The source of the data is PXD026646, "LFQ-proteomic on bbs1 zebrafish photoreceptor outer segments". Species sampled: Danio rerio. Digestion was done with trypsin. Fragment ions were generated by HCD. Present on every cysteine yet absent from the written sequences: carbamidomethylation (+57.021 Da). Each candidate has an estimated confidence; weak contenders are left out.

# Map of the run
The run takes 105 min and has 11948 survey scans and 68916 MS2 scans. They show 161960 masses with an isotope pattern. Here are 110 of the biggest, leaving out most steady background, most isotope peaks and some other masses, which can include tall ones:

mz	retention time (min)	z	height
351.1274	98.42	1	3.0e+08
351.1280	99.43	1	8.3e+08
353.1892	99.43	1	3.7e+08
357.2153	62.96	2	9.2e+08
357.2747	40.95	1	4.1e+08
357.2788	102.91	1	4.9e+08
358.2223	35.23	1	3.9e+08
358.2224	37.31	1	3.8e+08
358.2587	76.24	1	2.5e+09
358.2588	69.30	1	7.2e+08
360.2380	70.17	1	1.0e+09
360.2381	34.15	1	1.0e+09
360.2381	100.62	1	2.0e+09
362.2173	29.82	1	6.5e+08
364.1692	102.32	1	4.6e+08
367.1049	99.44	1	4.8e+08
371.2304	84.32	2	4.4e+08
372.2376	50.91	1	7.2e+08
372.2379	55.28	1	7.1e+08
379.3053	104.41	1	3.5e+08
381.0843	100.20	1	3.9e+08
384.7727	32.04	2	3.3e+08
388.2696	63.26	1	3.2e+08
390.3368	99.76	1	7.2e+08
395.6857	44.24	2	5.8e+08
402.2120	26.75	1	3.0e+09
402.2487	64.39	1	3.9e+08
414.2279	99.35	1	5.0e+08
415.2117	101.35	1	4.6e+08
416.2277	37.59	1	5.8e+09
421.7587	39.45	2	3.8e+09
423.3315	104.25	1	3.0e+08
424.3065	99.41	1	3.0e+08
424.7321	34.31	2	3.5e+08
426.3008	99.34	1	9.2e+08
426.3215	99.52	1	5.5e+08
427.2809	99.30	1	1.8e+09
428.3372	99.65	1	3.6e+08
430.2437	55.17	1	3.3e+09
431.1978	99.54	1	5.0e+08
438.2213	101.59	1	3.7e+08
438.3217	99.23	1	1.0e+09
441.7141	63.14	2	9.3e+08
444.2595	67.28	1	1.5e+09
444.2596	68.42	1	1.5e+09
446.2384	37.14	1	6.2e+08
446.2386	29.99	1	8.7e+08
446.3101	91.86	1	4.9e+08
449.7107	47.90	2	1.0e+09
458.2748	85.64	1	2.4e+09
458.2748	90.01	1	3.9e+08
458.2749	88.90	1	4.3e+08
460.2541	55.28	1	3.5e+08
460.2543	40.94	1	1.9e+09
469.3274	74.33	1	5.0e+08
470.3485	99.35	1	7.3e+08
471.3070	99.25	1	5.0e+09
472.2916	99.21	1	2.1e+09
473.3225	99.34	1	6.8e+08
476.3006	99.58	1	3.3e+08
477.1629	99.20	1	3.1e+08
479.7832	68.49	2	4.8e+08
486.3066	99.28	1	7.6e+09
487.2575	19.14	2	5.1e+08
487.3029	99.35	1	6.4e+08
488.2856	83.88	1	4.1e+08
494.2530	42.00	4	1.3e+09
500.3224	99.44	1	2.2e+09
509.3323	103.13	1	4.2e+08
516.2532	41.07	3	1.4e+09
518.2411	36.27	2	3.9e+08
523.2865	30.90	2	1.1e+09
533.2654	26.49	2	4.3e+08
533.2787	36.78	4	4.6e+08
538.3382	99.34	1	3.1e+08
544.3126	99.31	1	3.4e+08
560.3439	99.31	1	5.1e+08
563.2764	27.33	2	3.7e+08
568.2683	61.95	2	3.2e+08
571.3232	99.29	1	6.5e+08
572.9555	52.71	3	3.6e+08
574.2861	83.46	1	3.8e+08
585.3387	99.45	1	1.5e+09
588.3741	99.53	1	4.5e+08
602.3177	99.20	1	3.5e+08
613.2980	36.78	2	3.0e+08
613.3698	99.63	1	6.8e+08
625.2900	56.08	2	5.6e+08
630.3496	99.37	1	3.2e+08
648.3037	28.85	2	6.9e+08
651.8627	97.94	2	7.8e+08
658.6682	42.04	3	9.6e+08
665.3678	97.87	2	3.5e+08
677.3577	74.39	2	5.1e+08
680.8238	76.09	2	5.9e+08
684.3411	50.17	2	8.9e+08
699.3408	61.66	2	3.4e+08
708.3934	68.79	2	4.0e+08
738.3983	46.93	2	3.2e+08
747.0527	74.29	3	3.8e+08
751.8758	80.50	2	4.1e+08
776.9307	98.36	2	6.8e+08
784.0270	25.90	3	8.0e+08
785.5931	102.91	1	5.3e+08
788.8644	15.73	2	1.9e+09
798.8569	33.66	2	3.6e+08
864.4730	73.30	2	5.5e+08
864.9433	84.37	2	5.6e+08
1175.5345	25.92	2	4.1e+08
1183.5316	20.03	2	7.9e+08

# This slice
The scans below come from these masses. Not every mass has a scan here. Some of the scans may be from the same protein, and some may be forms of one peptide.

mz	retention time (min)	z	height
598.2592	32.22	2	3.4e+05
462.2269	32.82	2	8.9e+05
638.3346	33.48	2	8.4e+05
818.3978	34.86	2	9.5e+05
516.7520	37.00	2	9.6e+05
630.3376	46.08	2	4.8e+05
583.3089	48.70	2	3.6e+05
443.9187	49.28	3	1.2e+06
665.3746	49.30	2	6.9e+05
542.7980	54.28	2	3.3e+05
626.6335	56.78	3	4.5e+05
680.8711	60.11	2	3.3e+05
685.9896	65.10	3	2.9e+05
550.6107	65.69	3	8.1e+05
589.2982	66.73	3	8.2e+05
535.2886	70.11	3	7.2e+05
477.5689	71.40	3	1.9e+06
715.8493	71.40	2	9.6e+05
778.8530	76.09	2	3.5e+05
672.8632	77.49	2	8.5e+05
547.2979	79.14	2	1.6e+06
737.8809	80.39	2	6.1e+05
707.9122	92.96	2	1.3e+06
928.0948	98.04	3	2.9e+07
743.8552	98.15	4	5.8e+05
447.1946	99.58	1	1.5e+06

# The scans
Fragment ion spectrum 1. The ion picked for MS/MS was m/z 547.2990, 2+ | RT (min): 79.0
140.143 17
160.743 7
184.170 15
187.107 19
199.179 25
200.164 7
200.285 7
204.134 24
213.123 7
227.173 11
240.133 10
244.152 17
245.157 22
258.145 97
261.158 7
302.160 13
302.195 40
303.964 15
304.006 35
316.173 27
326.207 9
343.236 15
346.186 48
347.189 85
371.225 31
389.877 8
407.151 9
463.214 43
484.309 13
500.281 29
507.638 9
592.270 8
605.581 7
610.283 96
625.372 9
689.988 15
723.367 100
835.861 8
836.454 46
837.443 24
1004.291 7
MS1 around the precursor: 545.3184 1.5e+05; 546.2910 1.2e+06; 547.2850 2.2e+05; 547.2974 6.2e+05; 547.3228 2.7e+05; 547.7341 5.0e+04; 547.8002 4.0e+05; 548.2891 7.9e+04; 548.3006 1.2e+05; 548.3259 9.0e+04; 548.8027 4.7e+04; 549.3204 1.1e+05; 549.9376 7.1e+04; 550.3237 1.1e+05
Best match: SGLLLFGSDGK (near certain)
Peak annotations: {"204.134": "y2", "463.214": "y5", "610.283": "y6", "723.367": "y7", "836.454": "y8", "258.145": "b3", "371.225": "b4", "484.309": "b5", "187.107": "y2-NH3", "592.270": "y6-H2O", "240.133": "b3-H2O", "343.236": "a4", "199.179": "int LL-CO", "227.173": "int LL", "261.158": "int LF"}

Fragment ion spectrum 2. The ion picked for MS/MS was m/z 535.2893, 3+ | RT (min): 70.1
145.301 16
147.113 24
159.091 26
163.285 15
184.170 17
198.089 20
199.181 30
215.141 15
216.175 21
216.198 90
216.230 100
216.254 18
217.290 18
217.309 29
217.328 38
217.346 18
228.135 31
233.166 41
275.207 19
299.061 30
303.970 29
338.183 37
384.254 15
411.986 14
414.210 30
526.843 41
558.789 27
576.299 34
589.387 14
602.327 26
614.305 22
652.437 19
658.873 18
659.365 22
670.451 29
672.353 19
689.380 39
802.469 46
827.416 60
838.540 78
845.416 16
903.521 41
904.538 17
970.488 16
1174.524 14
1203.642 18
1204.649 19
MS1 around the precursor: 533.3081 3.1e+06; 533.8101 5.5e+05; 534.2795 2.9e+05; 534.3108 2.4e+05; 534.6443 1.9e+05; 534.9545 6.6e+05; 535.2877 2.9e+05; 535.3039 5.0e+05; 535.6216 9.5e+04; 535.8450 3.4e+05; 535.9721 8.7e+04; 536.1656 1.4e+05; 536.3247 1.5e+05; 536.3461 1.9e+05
Best match: GASAINWTLIEGDKK at M+1 (near certain)
Peak annotations: {"147.113": "y1", "275.207": "y2", "576.299": "y5", "689.380": "y6", "802.469": "y7", "903.521": "y8", "1203.642": "y10", "602.327": "y10++", "658.873": "y11++", "672.353": "y6-NH3", "198.089": "b3-H2O", "159.091": "W immonium", "1204.649": "y10 iso1"}

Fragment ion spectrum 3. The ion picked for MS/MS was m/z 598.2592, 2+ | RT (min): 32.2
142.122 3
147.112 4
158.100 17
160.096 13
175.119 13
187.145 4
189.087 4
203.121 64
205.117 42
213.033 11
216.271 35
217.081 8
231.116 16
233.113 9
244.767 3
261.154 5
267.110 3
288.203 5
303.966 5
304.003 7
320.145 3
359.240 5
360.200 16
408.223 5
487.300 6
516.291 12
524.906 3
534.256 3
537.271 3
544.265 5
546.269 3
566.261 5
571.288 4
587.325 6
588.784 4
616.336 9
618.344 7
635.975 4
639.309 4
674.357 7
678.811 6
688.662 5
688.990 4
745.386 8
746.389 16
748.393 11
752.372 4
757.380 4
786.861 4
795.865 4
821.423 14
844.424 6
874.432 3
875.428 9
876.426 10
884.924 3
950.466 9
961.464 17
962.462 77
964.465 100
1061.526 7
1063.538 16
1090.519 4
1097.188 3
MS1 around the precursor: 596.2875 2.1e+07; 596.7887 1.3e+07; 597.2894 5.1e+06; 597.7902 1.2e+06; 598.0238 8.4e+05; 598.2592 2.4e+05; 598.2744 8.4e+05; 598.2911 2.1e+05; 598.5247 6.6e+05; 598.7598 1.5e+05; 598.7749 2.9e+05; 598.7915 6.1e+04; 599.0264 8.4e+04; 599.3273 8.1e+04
Best match: M[+15.9949]GM[+15.9949]SSVYFNK (very likely)
Peak annotations: {"147.112": "y1", "261.154": "y2", "408.223": "y3", "571.288": "y4", "757.380": "y6", "844.424": "y7", "566.261": "precursor-CH4SO++"}

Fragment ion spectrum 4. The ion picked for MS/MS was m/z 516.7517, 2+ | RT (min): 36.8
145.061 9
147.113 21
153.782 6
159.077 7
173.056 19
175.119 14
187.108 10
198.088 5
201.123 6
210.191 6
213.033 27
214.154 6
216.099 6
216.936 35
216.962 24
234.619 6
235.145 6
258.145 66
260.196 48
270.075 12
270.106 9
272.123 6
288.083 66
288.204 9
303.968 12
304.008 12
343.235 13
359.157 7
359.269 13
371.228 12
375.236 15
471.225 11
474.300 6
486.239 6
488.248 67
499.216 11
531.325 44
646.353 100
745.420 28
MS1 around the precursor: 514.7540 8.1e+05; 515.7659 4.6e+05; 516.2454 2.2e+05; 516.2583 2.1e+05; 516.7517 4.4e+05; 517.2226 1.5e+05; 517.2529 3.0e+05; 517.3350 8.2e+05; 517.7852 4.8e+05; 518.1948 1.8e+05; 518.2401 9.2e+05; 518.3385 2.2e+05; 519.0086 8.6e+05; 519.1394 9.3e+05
Best match: DGDVDGVLSR (near certain)
Peak annotations: {"175.119": "y1", "375.236": "y3", "474.300": "y4", "531.325": "y5", "646.353": "y6", "745.420": "y7", "173.056": "b2", "288.083": "b3", "270.075": "b3-H2O", "145.061": "a2", "272.123": "int GDV"}

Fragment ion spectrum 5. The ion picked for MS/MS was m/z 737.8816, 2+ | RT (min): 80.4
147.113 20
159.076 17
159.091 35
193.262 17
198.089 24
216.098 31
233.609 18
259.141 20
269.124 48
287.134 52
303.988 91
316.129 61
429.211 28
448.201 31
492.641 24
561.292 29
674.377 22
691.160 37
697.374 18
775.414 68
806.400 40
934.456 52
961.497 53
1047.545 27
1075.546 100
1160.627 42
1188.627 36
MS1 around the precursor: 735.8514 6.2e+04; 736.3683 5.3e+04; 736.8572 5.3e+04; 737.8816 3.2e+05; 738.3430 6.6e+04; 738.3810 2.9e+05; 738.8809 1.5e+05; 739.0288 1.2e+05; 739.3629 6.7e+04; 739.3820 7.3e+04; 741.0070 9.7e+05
Best match: GASAINWTLIEGDK (near certain)
Peak annotations: {"147.113": "y1", "448.201": "y4", "561.292": "y5", "674.377": "y6", "775.414": "y7", "961.497": "y8", "1075.546": "y9", "1188.627": "y10", "216.098": "b3", "287.134": "b4", "198.089": "b3-H2O", "269.124": "b4-H2O", "259.141": "a4", "159.076": "int AS", "159.091": "W immonium"}

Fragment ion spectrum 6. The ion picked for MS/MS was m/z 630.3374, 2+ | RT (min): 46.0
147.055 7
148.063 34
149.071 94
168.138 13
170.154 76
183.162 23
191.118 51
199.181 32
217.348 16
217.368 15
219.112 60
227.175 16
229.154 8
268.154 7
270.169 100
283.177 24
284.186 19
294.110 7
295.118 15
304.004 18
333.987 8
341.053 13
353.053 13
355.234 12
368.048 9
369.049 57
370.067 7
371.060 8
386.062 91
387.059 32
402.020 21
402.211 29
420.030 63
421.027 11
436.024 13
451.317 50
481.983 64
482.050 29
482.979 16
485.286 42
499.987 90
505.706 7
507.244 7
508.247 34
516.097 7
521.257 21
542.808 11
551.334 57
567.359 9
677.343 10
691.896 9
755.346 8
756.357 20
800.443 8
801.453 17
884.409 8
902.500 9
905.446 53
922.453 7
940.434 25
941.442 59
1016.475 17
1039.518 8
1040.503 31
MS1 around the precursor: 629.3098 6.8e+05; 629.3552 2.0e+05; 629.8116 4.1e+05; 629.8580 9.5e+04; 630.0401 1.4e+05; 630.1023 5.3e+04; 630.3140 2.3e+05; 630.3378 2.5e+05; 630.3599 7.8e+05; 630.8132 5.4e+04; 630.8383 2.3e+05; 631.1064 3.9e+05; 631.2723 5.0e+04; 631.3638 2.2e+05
Best match: IIQPMGVTTDGK (very likely)
Peak annotations: {"521.257": "y5", "677.343": "y7", "905.446": "y9", "227.175": "b2", "355.234": "b3", "1016.475": "y10-NH3", "508.247": "y10-H2O++", "1039.518": "b10-NH3", "199.181": "a2"}

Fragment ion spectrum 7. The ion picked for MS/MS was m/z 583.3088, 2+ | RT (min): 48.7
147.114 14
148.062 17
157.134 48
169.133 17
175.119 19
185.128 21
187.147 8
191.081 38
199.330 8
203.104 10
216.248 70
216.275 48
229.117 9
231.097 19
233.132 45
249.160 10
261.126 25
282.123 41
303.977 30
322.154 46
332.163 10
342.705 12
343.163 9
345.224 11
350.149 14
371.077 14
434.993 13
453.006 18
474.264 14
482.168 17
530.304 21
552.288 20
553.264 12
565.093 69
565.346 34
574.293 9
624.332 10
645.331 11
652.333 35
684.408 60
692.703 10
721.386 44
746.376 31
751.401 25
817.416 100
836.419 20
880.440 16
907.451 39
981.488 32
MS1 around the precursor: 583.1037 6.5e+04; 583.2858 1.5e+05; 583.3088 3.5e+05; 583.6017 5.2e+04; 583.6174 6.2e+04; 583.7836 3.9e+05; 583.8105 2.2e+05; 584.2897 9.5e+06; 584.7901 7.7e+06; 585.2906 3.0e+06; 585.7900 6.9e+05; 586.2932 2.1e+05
Best match: AITEVVDQYK (near certain)
Peak annotations: {"147.114": "y1", "553.264": "y4", "652.333": "y5", "751.401": "y6", "880.440": "y7", "981.488": "y8", "185.128": "b2", "157.134": "a2"}
Apparently also in the isolation window: M[+15.9949]LADPTGAFTK, 2+, precursor 584.29. Ions: b2 261.126, b3 332.163, y6 624.332, y7 721.386, y8 836.419, y9 907.451

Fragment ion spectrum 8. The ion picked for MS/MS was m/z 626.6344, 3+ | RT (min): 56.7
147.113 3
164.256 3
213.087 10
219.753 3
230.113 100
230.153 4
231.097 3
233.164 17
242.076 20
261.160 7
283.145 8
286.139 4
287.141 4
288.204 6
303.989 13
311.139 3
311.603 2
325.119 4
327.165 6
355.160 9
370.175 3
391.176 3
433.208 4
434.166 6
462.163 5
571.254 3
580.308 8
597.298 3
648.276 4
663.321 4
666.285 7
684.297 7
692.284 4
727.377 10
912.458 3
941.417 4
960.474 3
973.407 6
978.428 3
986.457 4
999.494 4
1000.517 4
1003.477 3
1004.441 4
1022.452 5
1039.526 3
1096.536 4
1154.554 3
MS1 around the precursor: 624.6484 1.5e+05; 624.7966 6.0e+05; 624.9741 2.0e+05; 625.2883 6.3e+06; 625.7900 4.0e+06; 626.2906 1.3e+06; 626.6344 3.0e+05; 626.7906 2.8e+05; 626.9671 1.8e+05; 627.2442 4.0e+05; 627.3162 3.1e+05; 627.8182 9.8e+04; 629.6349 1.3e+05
Best match: DGIHSSSPPSGQFYELR at M+1 (near certain)
Peak annotations: {"288.204": "y2", "580.308": "y4", "727.377": "y5", "912.458": "y7", "999.494": "y8", "1096.536": "y9", "597.298": "y10++", "286.139": "b3", "684.297": "b7", "391.176": "b8++", "1022.452": "b11", "666.285": "b7-H2O", "1004.441": "b11-H2O"}

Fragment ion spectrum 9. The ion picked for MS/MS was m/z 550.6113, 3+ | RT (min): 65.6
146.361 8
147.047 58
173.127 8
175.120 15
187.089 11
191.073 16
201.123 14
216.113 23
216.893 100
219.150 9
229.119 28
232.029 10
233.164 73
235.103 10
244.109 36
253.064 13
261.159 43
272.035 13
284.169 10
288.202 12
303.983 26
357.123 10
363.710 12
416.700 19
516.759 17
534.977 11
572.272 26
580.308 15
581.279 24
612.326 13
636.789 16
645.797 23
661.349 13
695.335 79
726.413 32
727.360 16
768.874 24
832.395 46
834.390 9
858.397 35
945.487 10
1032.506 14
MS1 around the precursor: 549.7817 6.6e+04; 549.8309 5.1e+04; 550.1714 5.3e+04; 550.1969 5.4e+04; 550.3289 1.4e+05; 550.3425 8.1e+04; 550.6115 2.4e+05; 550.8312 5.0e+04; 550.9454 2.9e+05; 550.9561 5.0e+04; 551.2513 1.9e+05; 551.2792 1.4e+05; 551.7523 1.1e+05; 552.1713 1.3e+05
Best match: LFVEESIHDEYIR (near certain)
Peak annotations: {"175.120": "y1", "288.202": "y2", "580.308": "y4", "695.335": "y5", "832.395": "y6", "416.700": "y6++", "945.487": "y7", "1032.506": "y8", "516.759": "y8++", "581.279": "y9++", "645.797": "y10++", "768.874": "y12++", "261.159": "b2", "572.272": "y9-H2O++", "636.789": "y10-H2O++", "233.164": "a2", "173.127": "int SI-CO", "201.123": "int SI", "229.119": "int VE"}

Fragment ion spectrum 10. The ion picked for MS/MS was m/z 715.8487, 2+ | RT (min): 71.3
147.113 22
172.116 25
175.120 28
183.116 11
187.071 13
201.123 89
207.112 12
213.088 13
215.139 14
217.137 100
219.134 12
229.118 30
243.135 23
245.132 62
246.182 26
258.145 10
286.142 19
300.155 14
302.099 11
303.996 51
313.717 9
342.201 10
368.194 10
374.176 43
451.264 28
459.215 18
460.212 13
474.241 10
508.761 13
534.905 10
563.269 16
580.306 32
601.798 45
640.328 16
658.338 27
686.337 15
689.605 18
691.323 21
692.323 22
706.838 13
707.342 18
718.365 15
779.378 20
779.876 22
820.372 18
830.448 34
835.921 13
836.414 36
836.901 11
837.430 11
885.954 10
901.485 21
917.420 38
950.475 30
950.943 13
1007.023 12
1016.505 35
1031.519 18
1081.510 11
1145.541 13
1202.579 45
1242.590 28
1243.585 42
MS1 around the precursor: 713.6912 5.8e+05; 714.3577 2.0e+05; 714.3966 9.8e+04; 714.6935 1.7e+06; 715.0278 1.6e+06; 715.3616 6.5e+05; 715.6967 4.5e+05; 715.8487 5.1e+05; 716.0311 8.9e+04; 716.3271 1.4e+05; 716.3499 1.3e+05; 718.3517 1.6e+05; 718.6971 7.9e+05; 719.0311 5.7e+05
Best match: DLGEDALHEYLR (near certain)
Peak annotations: {"175.120": "y1", "451.264": "y3", "580.306": "y4", "830.448": "y6", "901.485": "y7", "1016.505": "y8", "508.761": "y8++", "1145.541": "y9", "1202.579": "y10", "601.798": "y10++", "658.338": "y11++", "229.118": "b2", "286.142": "b3", "201.123": "a2", "258.145": "a3", "706.838": "precursor-H2O++", "707.342": "precursor-NH3++", "300.155": "int LGE", "302.099": "int GED"}

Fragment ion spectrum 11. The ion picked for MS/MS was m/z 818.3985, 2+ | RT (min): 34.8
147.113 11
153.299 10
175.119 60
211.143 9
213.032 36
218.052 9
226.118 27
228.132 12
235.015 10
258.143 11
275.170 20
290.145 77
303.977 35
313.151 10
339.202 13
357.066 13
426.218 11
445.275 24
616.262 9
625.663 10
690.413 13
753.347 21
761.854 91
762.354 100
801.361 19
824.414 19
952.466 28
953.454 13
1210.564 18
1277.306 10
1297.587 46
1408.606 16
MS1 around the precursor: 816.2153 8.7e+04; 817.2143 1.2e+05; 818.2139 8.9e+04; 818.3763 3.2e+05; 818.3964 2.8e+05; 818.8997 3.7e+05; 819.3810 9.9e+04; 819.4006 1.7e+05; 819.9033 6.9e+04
Best match: IPQSEEGASYEGIQK (near certain)
Peak annotations: {"147.113": "y1", "275.170": "y2", "445.275": "y4", "824.414": "y7", "952.466": "y9", "1210.564": "y11", "1297.587": "y12", "761.854": "y14++", "211.143": "b2", "339.202": "b3", "258.143": "y2-NH3", "1408.606": "y13-NH3", "753.347": "y14-NH3++", "226.118": "int PQ", "313.151": "int PQS", "762.354": "y14++ iso1"}

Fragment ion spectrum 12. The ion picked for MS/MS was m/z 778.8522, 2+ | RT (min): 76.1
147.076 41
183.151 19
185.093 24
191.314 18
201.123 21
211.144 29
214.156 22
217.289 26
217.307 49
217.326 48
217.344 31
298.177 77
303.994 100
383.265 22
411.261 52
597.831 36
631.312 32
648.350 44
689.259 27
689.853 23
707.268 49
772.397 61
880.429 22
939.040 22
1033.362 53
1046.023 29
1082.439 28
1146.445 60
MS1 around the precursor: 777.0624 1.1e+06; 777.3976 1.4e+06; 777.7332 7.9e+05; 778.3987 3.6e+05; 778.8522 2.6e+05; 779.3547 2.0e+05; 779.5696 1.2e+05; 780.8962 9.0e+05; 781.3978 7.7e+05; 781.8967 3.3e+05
Best match: SPLIIFSDCDM[+15.9949]DK (very likely)
Peak annotations: {"1033.362": "y8", "1146.445": "y9", "185.093": "b2", "298.177": "b3", "411.261": "b4", "383.265": "a4"}

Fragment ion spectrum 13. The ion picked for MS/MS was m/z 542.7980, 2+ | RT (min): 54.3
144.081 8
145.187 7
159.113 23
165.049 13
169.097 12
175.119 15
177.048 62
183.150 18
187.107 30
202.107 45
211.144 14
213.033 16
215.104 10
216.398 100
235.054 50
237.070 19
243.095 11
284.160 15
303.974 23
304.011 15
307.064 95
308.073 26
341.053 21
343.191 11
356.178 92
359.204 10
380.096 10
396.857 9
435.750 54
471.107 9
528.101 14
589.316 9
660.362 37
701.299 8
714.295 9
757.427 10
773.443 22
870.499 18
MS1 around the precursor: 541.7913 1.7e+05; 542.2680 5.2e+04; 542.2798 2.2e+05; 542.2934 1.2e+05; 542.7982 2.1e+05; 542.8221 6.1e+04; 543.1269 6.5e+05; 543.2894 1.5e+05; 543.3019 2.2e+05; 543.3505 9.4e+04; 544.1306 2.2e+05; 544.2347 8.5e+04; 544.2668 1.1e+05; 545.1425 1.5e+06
Best match: VDPLAIEAEK (very likely)
Peak annotations: {"589.316": "y5", "660.362": "y6", "773.443": "y7", "870.499": "y8", "435.750": "y8++", "215.104": "b2", "187.107": "a2", "284.160": "a3"}

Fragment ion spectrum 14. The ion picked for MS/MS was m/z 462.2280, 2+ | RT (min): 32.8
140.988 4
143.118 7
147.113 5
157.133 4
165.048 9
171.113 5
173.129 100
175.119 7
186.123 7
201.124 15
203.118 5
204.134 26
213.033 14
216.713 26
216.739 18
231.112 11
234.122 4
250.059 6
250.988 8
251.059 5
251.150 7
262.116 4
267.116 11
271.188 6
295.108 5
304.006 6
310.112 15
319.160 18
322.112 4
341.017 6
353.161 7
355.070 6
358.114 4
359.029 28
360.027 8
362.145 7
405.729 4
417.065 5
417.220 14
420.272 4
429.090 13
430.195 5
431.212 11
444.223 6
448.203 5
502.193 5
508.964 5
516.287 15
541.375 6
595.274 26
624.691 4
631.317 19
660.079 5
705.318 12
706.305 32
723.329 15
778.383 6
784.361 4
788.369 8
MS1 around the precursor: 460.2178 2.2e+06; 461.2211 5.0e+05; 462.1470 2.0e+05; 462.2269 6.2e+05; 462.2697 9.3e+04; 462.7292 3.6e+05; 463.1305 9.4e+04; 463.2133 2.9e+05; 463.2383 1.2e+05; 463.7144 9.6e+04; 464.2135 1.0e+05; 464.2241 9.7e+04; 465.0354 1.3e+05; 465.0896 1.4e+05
Best match: SLQFEDGK (near certain)
Peak annotations: {"147.113": "y1", "204.134": "y2", "319.160": "y3", "448.203": "y4", "595.274": "y5", "723.329": "y6", "201.124": "b2", "186.123": "y2-H2O", "430.195": "y4-H2O", "705.318": "y6-H2O", "706.305": "y6-NH3", "353.161": "y6-H2O++", "173.129": "a2"}

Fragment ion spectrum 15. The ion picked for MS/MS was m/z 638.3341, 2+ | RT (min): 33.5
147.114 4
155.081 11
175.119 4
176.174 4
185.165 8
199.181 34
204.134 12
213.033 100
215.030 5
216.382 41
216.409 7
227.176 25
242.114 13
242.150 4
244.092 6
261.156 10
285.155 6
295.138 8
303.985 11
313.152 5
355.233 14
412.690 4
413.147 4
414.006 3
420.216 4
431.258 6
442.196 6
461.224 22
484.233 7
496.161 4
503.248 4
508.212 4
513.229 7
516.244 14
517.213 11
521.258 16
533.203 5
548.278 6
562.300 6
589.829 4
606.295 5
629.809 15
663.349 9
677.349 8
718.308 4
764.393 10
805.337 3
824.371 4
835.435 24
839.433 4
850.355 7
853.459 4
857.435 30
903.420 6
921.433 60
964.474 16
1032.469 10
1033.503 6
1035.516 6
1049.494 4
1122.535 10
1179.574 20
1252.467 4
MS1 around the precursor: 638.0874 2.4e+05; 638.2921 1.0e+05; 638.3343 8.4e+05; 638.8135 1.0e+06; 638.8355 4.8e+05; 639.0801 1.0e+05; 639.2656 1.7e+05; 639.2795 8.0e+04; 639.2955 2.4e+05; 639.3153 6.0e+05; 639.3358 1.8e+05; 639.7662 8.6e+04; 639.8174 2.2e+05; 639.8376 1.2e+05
Compared with scan 6, the neutral mass is about 15.99 Da heavier. The peaks in common include that scan's b2, b3, y5 and y7. Shifted by that mass: scan 6's y9 to 921.433.
Best match: IIQPM[+15.9949]GVTTDGK (near certain)
Peak annotations: {"147.114": "y1", "204.134": "y2", "420.216": "y4", "521.258": "y5", "677.349": "y7", "824.371": "y8", "412.690": "y8++", "921.433": "y9", "461.224": "y9++", "1049.494": "y10", "227.176": "b2", "355.233": "b3", "503.248": "y5-H2O", "857.435": "y9-CH4SO", "903.420": "y9-H2O", "1032.469": "y10-NH3", "516.244": "y10-H2O++", "839.433": "b8-NH3", "199.181": "a2", "629.809": "precursor-NH3++"}

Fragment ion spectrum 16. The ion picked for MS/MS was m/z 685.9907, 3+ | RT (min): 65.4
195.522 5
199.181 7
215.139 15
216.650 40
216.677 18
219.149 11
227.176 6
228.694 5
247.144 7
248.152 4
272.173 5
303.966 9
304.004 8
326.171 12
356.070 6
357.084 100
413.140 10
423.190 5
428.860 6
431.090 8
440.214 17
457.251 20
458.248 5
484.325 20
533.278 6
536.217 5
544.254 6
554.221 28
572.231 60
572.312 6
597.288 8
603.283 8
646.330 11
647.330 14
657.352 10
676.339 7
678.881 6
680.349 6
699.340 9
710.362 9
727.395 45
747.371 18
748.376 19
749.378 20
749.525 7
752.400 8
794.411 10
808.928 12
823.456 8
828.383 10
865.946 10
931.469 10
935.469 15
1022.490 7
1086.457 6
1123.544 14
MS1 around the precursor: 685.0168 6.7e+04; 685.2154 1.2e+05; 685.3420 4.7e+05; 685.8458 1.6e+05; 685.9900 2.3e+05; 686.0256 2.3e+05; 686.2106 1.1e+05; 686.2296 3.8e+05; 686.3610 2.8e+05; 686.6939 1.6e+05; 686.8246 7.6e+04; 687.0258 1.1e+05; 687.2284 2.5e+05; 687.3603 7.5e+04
Best match: LRGEDQEEEM[+15.9949]LIDYATK (very likely)
Peak annotations: {"597.288": "y5", "710.362": "y6", "823.456": "y7", "699.340": "b6", "828.383": "b7", "1086.457": "b9"}

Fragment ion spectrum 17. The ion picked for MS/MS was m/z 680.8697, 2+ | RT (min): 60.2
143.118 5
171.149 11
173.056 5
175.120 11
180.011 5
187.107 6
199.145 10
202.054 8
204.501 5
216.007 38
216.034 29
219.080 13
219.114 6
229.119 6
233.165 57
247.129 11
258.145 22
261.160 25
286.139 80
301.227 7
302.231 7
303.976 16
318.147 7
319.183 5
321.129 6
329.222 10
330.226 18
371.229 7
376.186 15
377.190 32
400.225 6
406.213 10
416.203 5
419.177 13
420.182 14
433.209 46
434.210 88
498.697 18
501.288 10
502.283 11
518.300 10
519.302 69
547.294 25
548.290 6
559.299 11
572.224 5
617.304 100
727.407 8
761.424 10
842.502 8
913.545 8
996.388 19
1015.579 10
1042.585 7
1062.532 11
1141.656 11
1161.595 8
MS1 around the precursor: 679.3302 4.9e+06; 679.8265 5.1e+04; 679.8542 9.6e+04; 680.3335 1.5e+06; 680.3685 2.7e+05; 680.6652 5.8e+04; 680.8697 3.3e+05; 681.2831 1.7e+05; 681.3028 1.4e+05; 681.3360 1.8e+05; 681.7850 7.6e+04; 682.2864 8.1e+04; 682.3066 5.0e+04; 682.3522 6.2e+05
Best match: AM[+15.9949]VEAVQLIANGK at M+1 (toss-up)
Peak annotations: {"842.502": "y8", "913.545": "y9", "1042.585": "y10", "1141.656": "y11", "219.080": "b2", "318.147": "b3", "617.304": "b6", "187.107": "y2-NH3"}

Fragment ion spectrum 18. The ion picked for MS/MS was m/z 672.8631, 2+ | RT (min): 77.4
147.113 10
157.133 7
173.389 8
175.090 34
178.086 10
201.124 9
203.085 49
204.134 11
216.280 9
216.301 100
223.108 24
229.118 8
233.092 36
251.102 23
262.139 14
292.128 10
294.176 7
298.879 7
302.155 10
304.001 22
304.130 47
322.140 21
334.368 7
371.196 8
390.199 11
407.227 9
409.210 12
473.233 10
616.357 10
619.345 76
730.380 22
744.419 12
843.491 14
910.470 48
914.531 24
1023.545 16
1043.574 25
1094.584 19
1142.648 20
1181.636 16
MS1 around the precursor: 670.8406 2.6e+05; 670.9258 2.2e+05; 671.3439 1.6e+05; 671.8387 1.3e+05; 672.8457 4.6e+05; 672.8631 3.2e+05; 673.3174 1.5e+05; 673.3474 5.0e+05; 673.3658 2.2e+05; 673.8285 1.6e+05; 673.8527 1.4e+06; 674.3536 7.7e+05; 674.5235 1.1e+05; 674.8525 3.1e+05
Best match: AMVEAVQLIAN[+0.9840]GK (very likely)
Peak annotations: {"147.113": "y1", "204.134": "y2", "390.199": "y4", "744.419": "y7", "843.491": "y8", "914.531": "y9", "1043.574": "y10", "1142.648": "y11", "203.085": "b2", "302.155": "b3", "175.090": "a2"}

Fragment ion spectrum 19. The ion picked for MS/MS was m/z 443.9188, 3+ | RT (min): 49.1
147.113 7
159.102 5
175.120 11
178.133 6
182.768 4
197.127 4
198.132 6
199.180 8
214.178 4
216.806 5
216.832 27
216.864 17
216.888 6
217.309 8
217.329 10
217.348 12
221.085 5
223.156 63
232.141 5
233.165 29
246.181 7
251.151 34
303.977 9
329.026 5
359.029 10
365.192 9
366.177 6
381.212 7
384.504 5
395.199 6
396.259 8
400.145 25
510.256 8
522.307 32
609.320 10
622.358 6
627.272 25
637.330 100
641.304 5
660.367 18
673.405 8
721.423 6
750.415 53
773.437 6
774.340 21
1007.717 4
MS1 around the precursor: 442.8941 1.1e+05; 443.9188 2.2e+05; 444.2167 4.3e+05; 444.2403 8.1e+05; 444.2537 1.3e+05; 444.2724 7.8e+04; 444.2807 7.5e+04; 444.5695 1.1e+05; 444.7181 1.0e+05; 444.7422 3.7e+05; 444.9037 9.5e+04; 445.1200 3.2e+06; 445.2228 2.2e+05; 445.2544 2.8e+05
Best match: GKPIPEVVEAYK (very likely)
Peak annotations: {"147.113": "y1", "381.212": "y3", "510.256": "y4", "609.320": "y5", "396.259": "b4", "622.358": "b6", "721.423": "b7"}

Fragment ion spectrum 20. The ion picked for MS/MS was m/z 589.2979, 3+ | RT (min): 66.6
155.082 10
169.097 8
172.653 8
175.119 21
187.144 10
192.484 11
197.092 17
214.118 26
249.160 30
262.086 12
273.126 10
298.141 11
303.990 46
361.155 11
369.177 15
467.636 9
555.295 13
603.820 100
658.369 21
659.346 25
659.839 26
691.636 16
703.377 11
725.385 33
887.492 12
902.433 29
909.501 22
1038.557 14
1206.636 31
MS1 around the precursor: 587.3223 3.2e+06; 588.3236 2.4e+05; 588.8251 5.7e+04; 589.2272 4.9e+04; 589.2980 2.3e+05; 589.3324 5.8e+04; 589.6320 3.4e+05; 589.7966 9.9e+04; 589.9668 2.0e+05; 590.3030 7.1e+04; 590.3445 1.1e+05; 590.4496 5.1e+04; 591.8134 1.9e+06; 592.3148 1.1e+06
Best match: VNM[+15.9949]AQPAEAIHNWIR (near certain)
Peak annotations: {"175.119": "y1", "725.385": "y5", "909.501": "y7", "1038.557": "y8", "555.295": "y9++", "1206.636": "y10", "603.820": "y10++", "703.377": "y12++", "214.118": "b2", "361.155": "b3", "659.346": "y11-NH3++", "197.092": "b2-NH3", "169.097": "int PA", "262.086": "int NM[+15.9949]", "298.141": "int PAE", "369.177": "int PAEA"}

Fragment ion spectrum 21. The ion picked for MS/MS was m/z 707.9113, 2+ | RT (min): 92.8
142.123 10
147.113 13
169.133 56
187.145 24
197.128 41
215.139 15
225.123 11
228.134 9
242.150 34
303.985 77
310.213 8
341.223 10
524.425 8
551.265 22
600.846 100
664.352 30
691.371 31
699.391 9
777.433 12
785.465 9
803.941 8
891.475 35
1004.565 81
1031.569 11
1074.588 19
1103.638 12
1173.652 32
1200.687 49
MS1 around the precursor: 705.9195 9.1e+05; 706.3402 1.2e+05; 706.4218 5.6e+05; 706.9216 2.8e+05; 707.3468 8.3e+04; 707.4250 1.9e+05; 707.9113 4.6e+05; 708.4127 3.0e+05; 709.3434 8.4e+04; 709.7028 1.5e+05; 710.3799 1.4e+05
Best match: LTPVLNLLTESSK (near certain)
Peak annotations: {"147.113": "y1", "551.265": "y5", "664.352": "y6", "777.433": "y7", "891.475": "y8", "1004.565": "y9", "1103.638": "y10", "1200.687": "y11", "600.846": "y11++", "215.139": "b2", "197.128": "b2-H2O", "187.145": "a2", "699.391": "precursor-NH3++", "228.134": "int LN", "310.213": "int PVL"}

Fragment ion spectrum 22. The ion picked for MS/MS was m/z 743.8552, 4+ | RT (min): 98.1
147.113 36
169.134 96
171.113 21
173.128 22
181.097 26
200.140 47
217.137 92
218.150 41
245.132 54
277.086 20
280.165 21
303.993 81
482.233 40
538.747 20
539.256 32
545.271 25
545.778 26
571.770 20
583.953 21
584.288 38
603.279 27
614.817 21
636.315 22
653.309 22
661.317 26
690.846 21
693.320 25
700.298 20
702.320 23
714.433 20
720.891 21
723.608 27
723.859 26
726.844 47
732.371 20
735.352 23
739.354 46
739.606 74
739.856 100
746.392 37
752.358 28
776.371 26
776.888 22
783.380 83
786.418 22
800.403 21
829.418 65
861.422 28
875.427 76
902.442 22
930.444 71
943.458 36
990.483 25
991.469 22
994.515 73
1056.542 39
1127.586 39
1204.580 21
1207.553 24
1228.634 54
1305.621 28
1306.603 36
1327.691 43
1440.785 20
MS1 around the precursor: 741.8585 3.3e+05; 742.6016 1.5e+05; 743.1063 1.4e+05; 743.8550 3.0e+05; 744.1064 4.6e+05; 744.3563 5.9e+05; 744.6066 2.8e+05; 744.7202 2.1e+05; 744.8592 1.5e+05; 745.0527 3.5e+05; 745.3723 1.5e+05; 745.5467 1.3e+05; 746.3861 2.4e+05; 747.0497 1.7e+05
Best match: QVDRPGFFM[+15.9949]EPTVFTDVEDHMFIAK (near certain)
Peak annotations: {"147.113": "y1", "218.150": "y2", "746.392": "y6", "861.422": "y7", "990.483": "y8", "545.271": "y9++", "1204.580": "y10", "1305.621": "y11", "653.309": "y11++", "726.844": "y12++", "776.371": "y13++", "875.427": "y15++", "583.953": "y15+++", "800.403": "b7", "1306.603": "y22-H2O++", "482.233": "b4-NH3", "636.315": "b6-NH3", "783.380": "b7-NH3", "930.444": "b8-NH3", "538.747": "b9-H2O++", "603.279": "b10-H2O++", "702.320": "b12-H2O++", "752.358": "b13-NH3++", "200.140": "a2", "739.354": "precursor-H2O++++", "739.606": "precursor-NH3++++", "991.469": "precursor+++", "277.086": "int M[+15.9949]E", "545.778": "y9++ iso1", "584.288": "y15+++ iso1", "739.856": "precursor-NH3++++ iso1"}
Apparently also in the isolation window: LMSESLMLVTALNPHIGYDK, 3+, precursor 744.72. Ions: b2 245.132, b6 661.317, y7 829.418, y8 943.458, y9 1056.542, y10 1127.586, y11 1228.634, y12 1327.691, y13 1440.785

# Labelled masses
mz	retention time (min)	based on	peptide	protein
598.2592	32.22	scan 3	M[+15.9949]GM[+15.9949]SSVYFNK	aldh1l2
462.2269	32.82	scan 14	SLQFEDGK	aldh1l2
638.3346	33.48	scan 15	IIQPM[+15.9949]GVTTDGK	si:ch211-195b15.7
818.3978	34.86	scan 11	IPQSEEGASYEGIQK	aldh1l2
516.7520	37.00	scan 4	DGDVDGVLSR	aldh1l2
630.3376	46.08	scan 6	IIQPMGVTTDGK	si:ch211-195b15.7
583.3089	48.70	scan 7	AITEVVDQYK	a variant or close relative of aldh1l2
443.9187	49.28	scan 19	GKPIPEVVEAYK	aldh1l2
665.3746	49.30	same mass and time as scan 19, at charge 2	GKPIPEVVEAYK	aldh1l2
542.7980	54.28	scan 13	VDPLAIEAEK	a variant or close relative of aldh1l2
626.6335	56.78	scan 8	DGIHSSSPPSGQFYELR at M+1	si:ch211-195b15.7
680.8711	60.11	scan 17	AM[+15.9949]VEAVQLIANGK at M+1 (only a guess)	aldh1l2, if the peptide is right
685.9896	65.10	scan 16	LRGEDQEEEM[+15.9949]LIDYATK	aldh1l2
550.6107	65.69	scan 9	LFVEESIHDEYIR	aldh1l2
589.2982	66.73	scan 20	VNM[+15.9949]AQPAEAIHNWIR	aldh1l2
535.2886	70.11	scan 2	GASAINWTLIEGDKK at M+1	aldh1l2
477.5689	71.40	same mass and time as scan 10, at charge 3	DLGEDALHEYLR	aldh1l2
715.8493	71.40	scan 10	DLGEDALHEYLR	aldh1l2
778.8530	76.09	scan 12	SPLIIFSDCDM[+15.9949]DK	aldh1l2
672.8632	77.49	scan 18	AMVEAVQLIAN[+0.9840]GK	aldh1l2
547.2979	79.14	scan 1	SGLLLFGSDGK	aldh1l2
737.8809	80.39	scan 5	GASAINWTLIEGDK	aldh1l2
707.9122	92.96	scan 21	LTPVLNLLTESSK	si:ch211-195b15.7
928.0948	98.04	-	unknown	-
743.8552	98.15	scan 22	QVDRPGFFM[+15.9949]EPTVFTDVEDHMFIAK	aldh1l2
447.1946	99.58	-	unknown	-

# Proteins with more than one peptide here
- Scans 1, 2, 3, 4, 5, 7, 9, 10, 11, 12, 13, 14, 16, 18, 19, 20 and 22: 17 peptides of 10-formyltetrahydrofolate dehydrogenase (aldh1l2, A0A8M1RK21) or of its close relatives. Scan 17 may belong here too.
- Scans 6, 8, 15 and 21: 3 peptides of Synembryn (si:ch211-195b15.7, A0A8M3AY41). These scans cover residues 333-349, 520-532 and 686-697 of its 728 residues.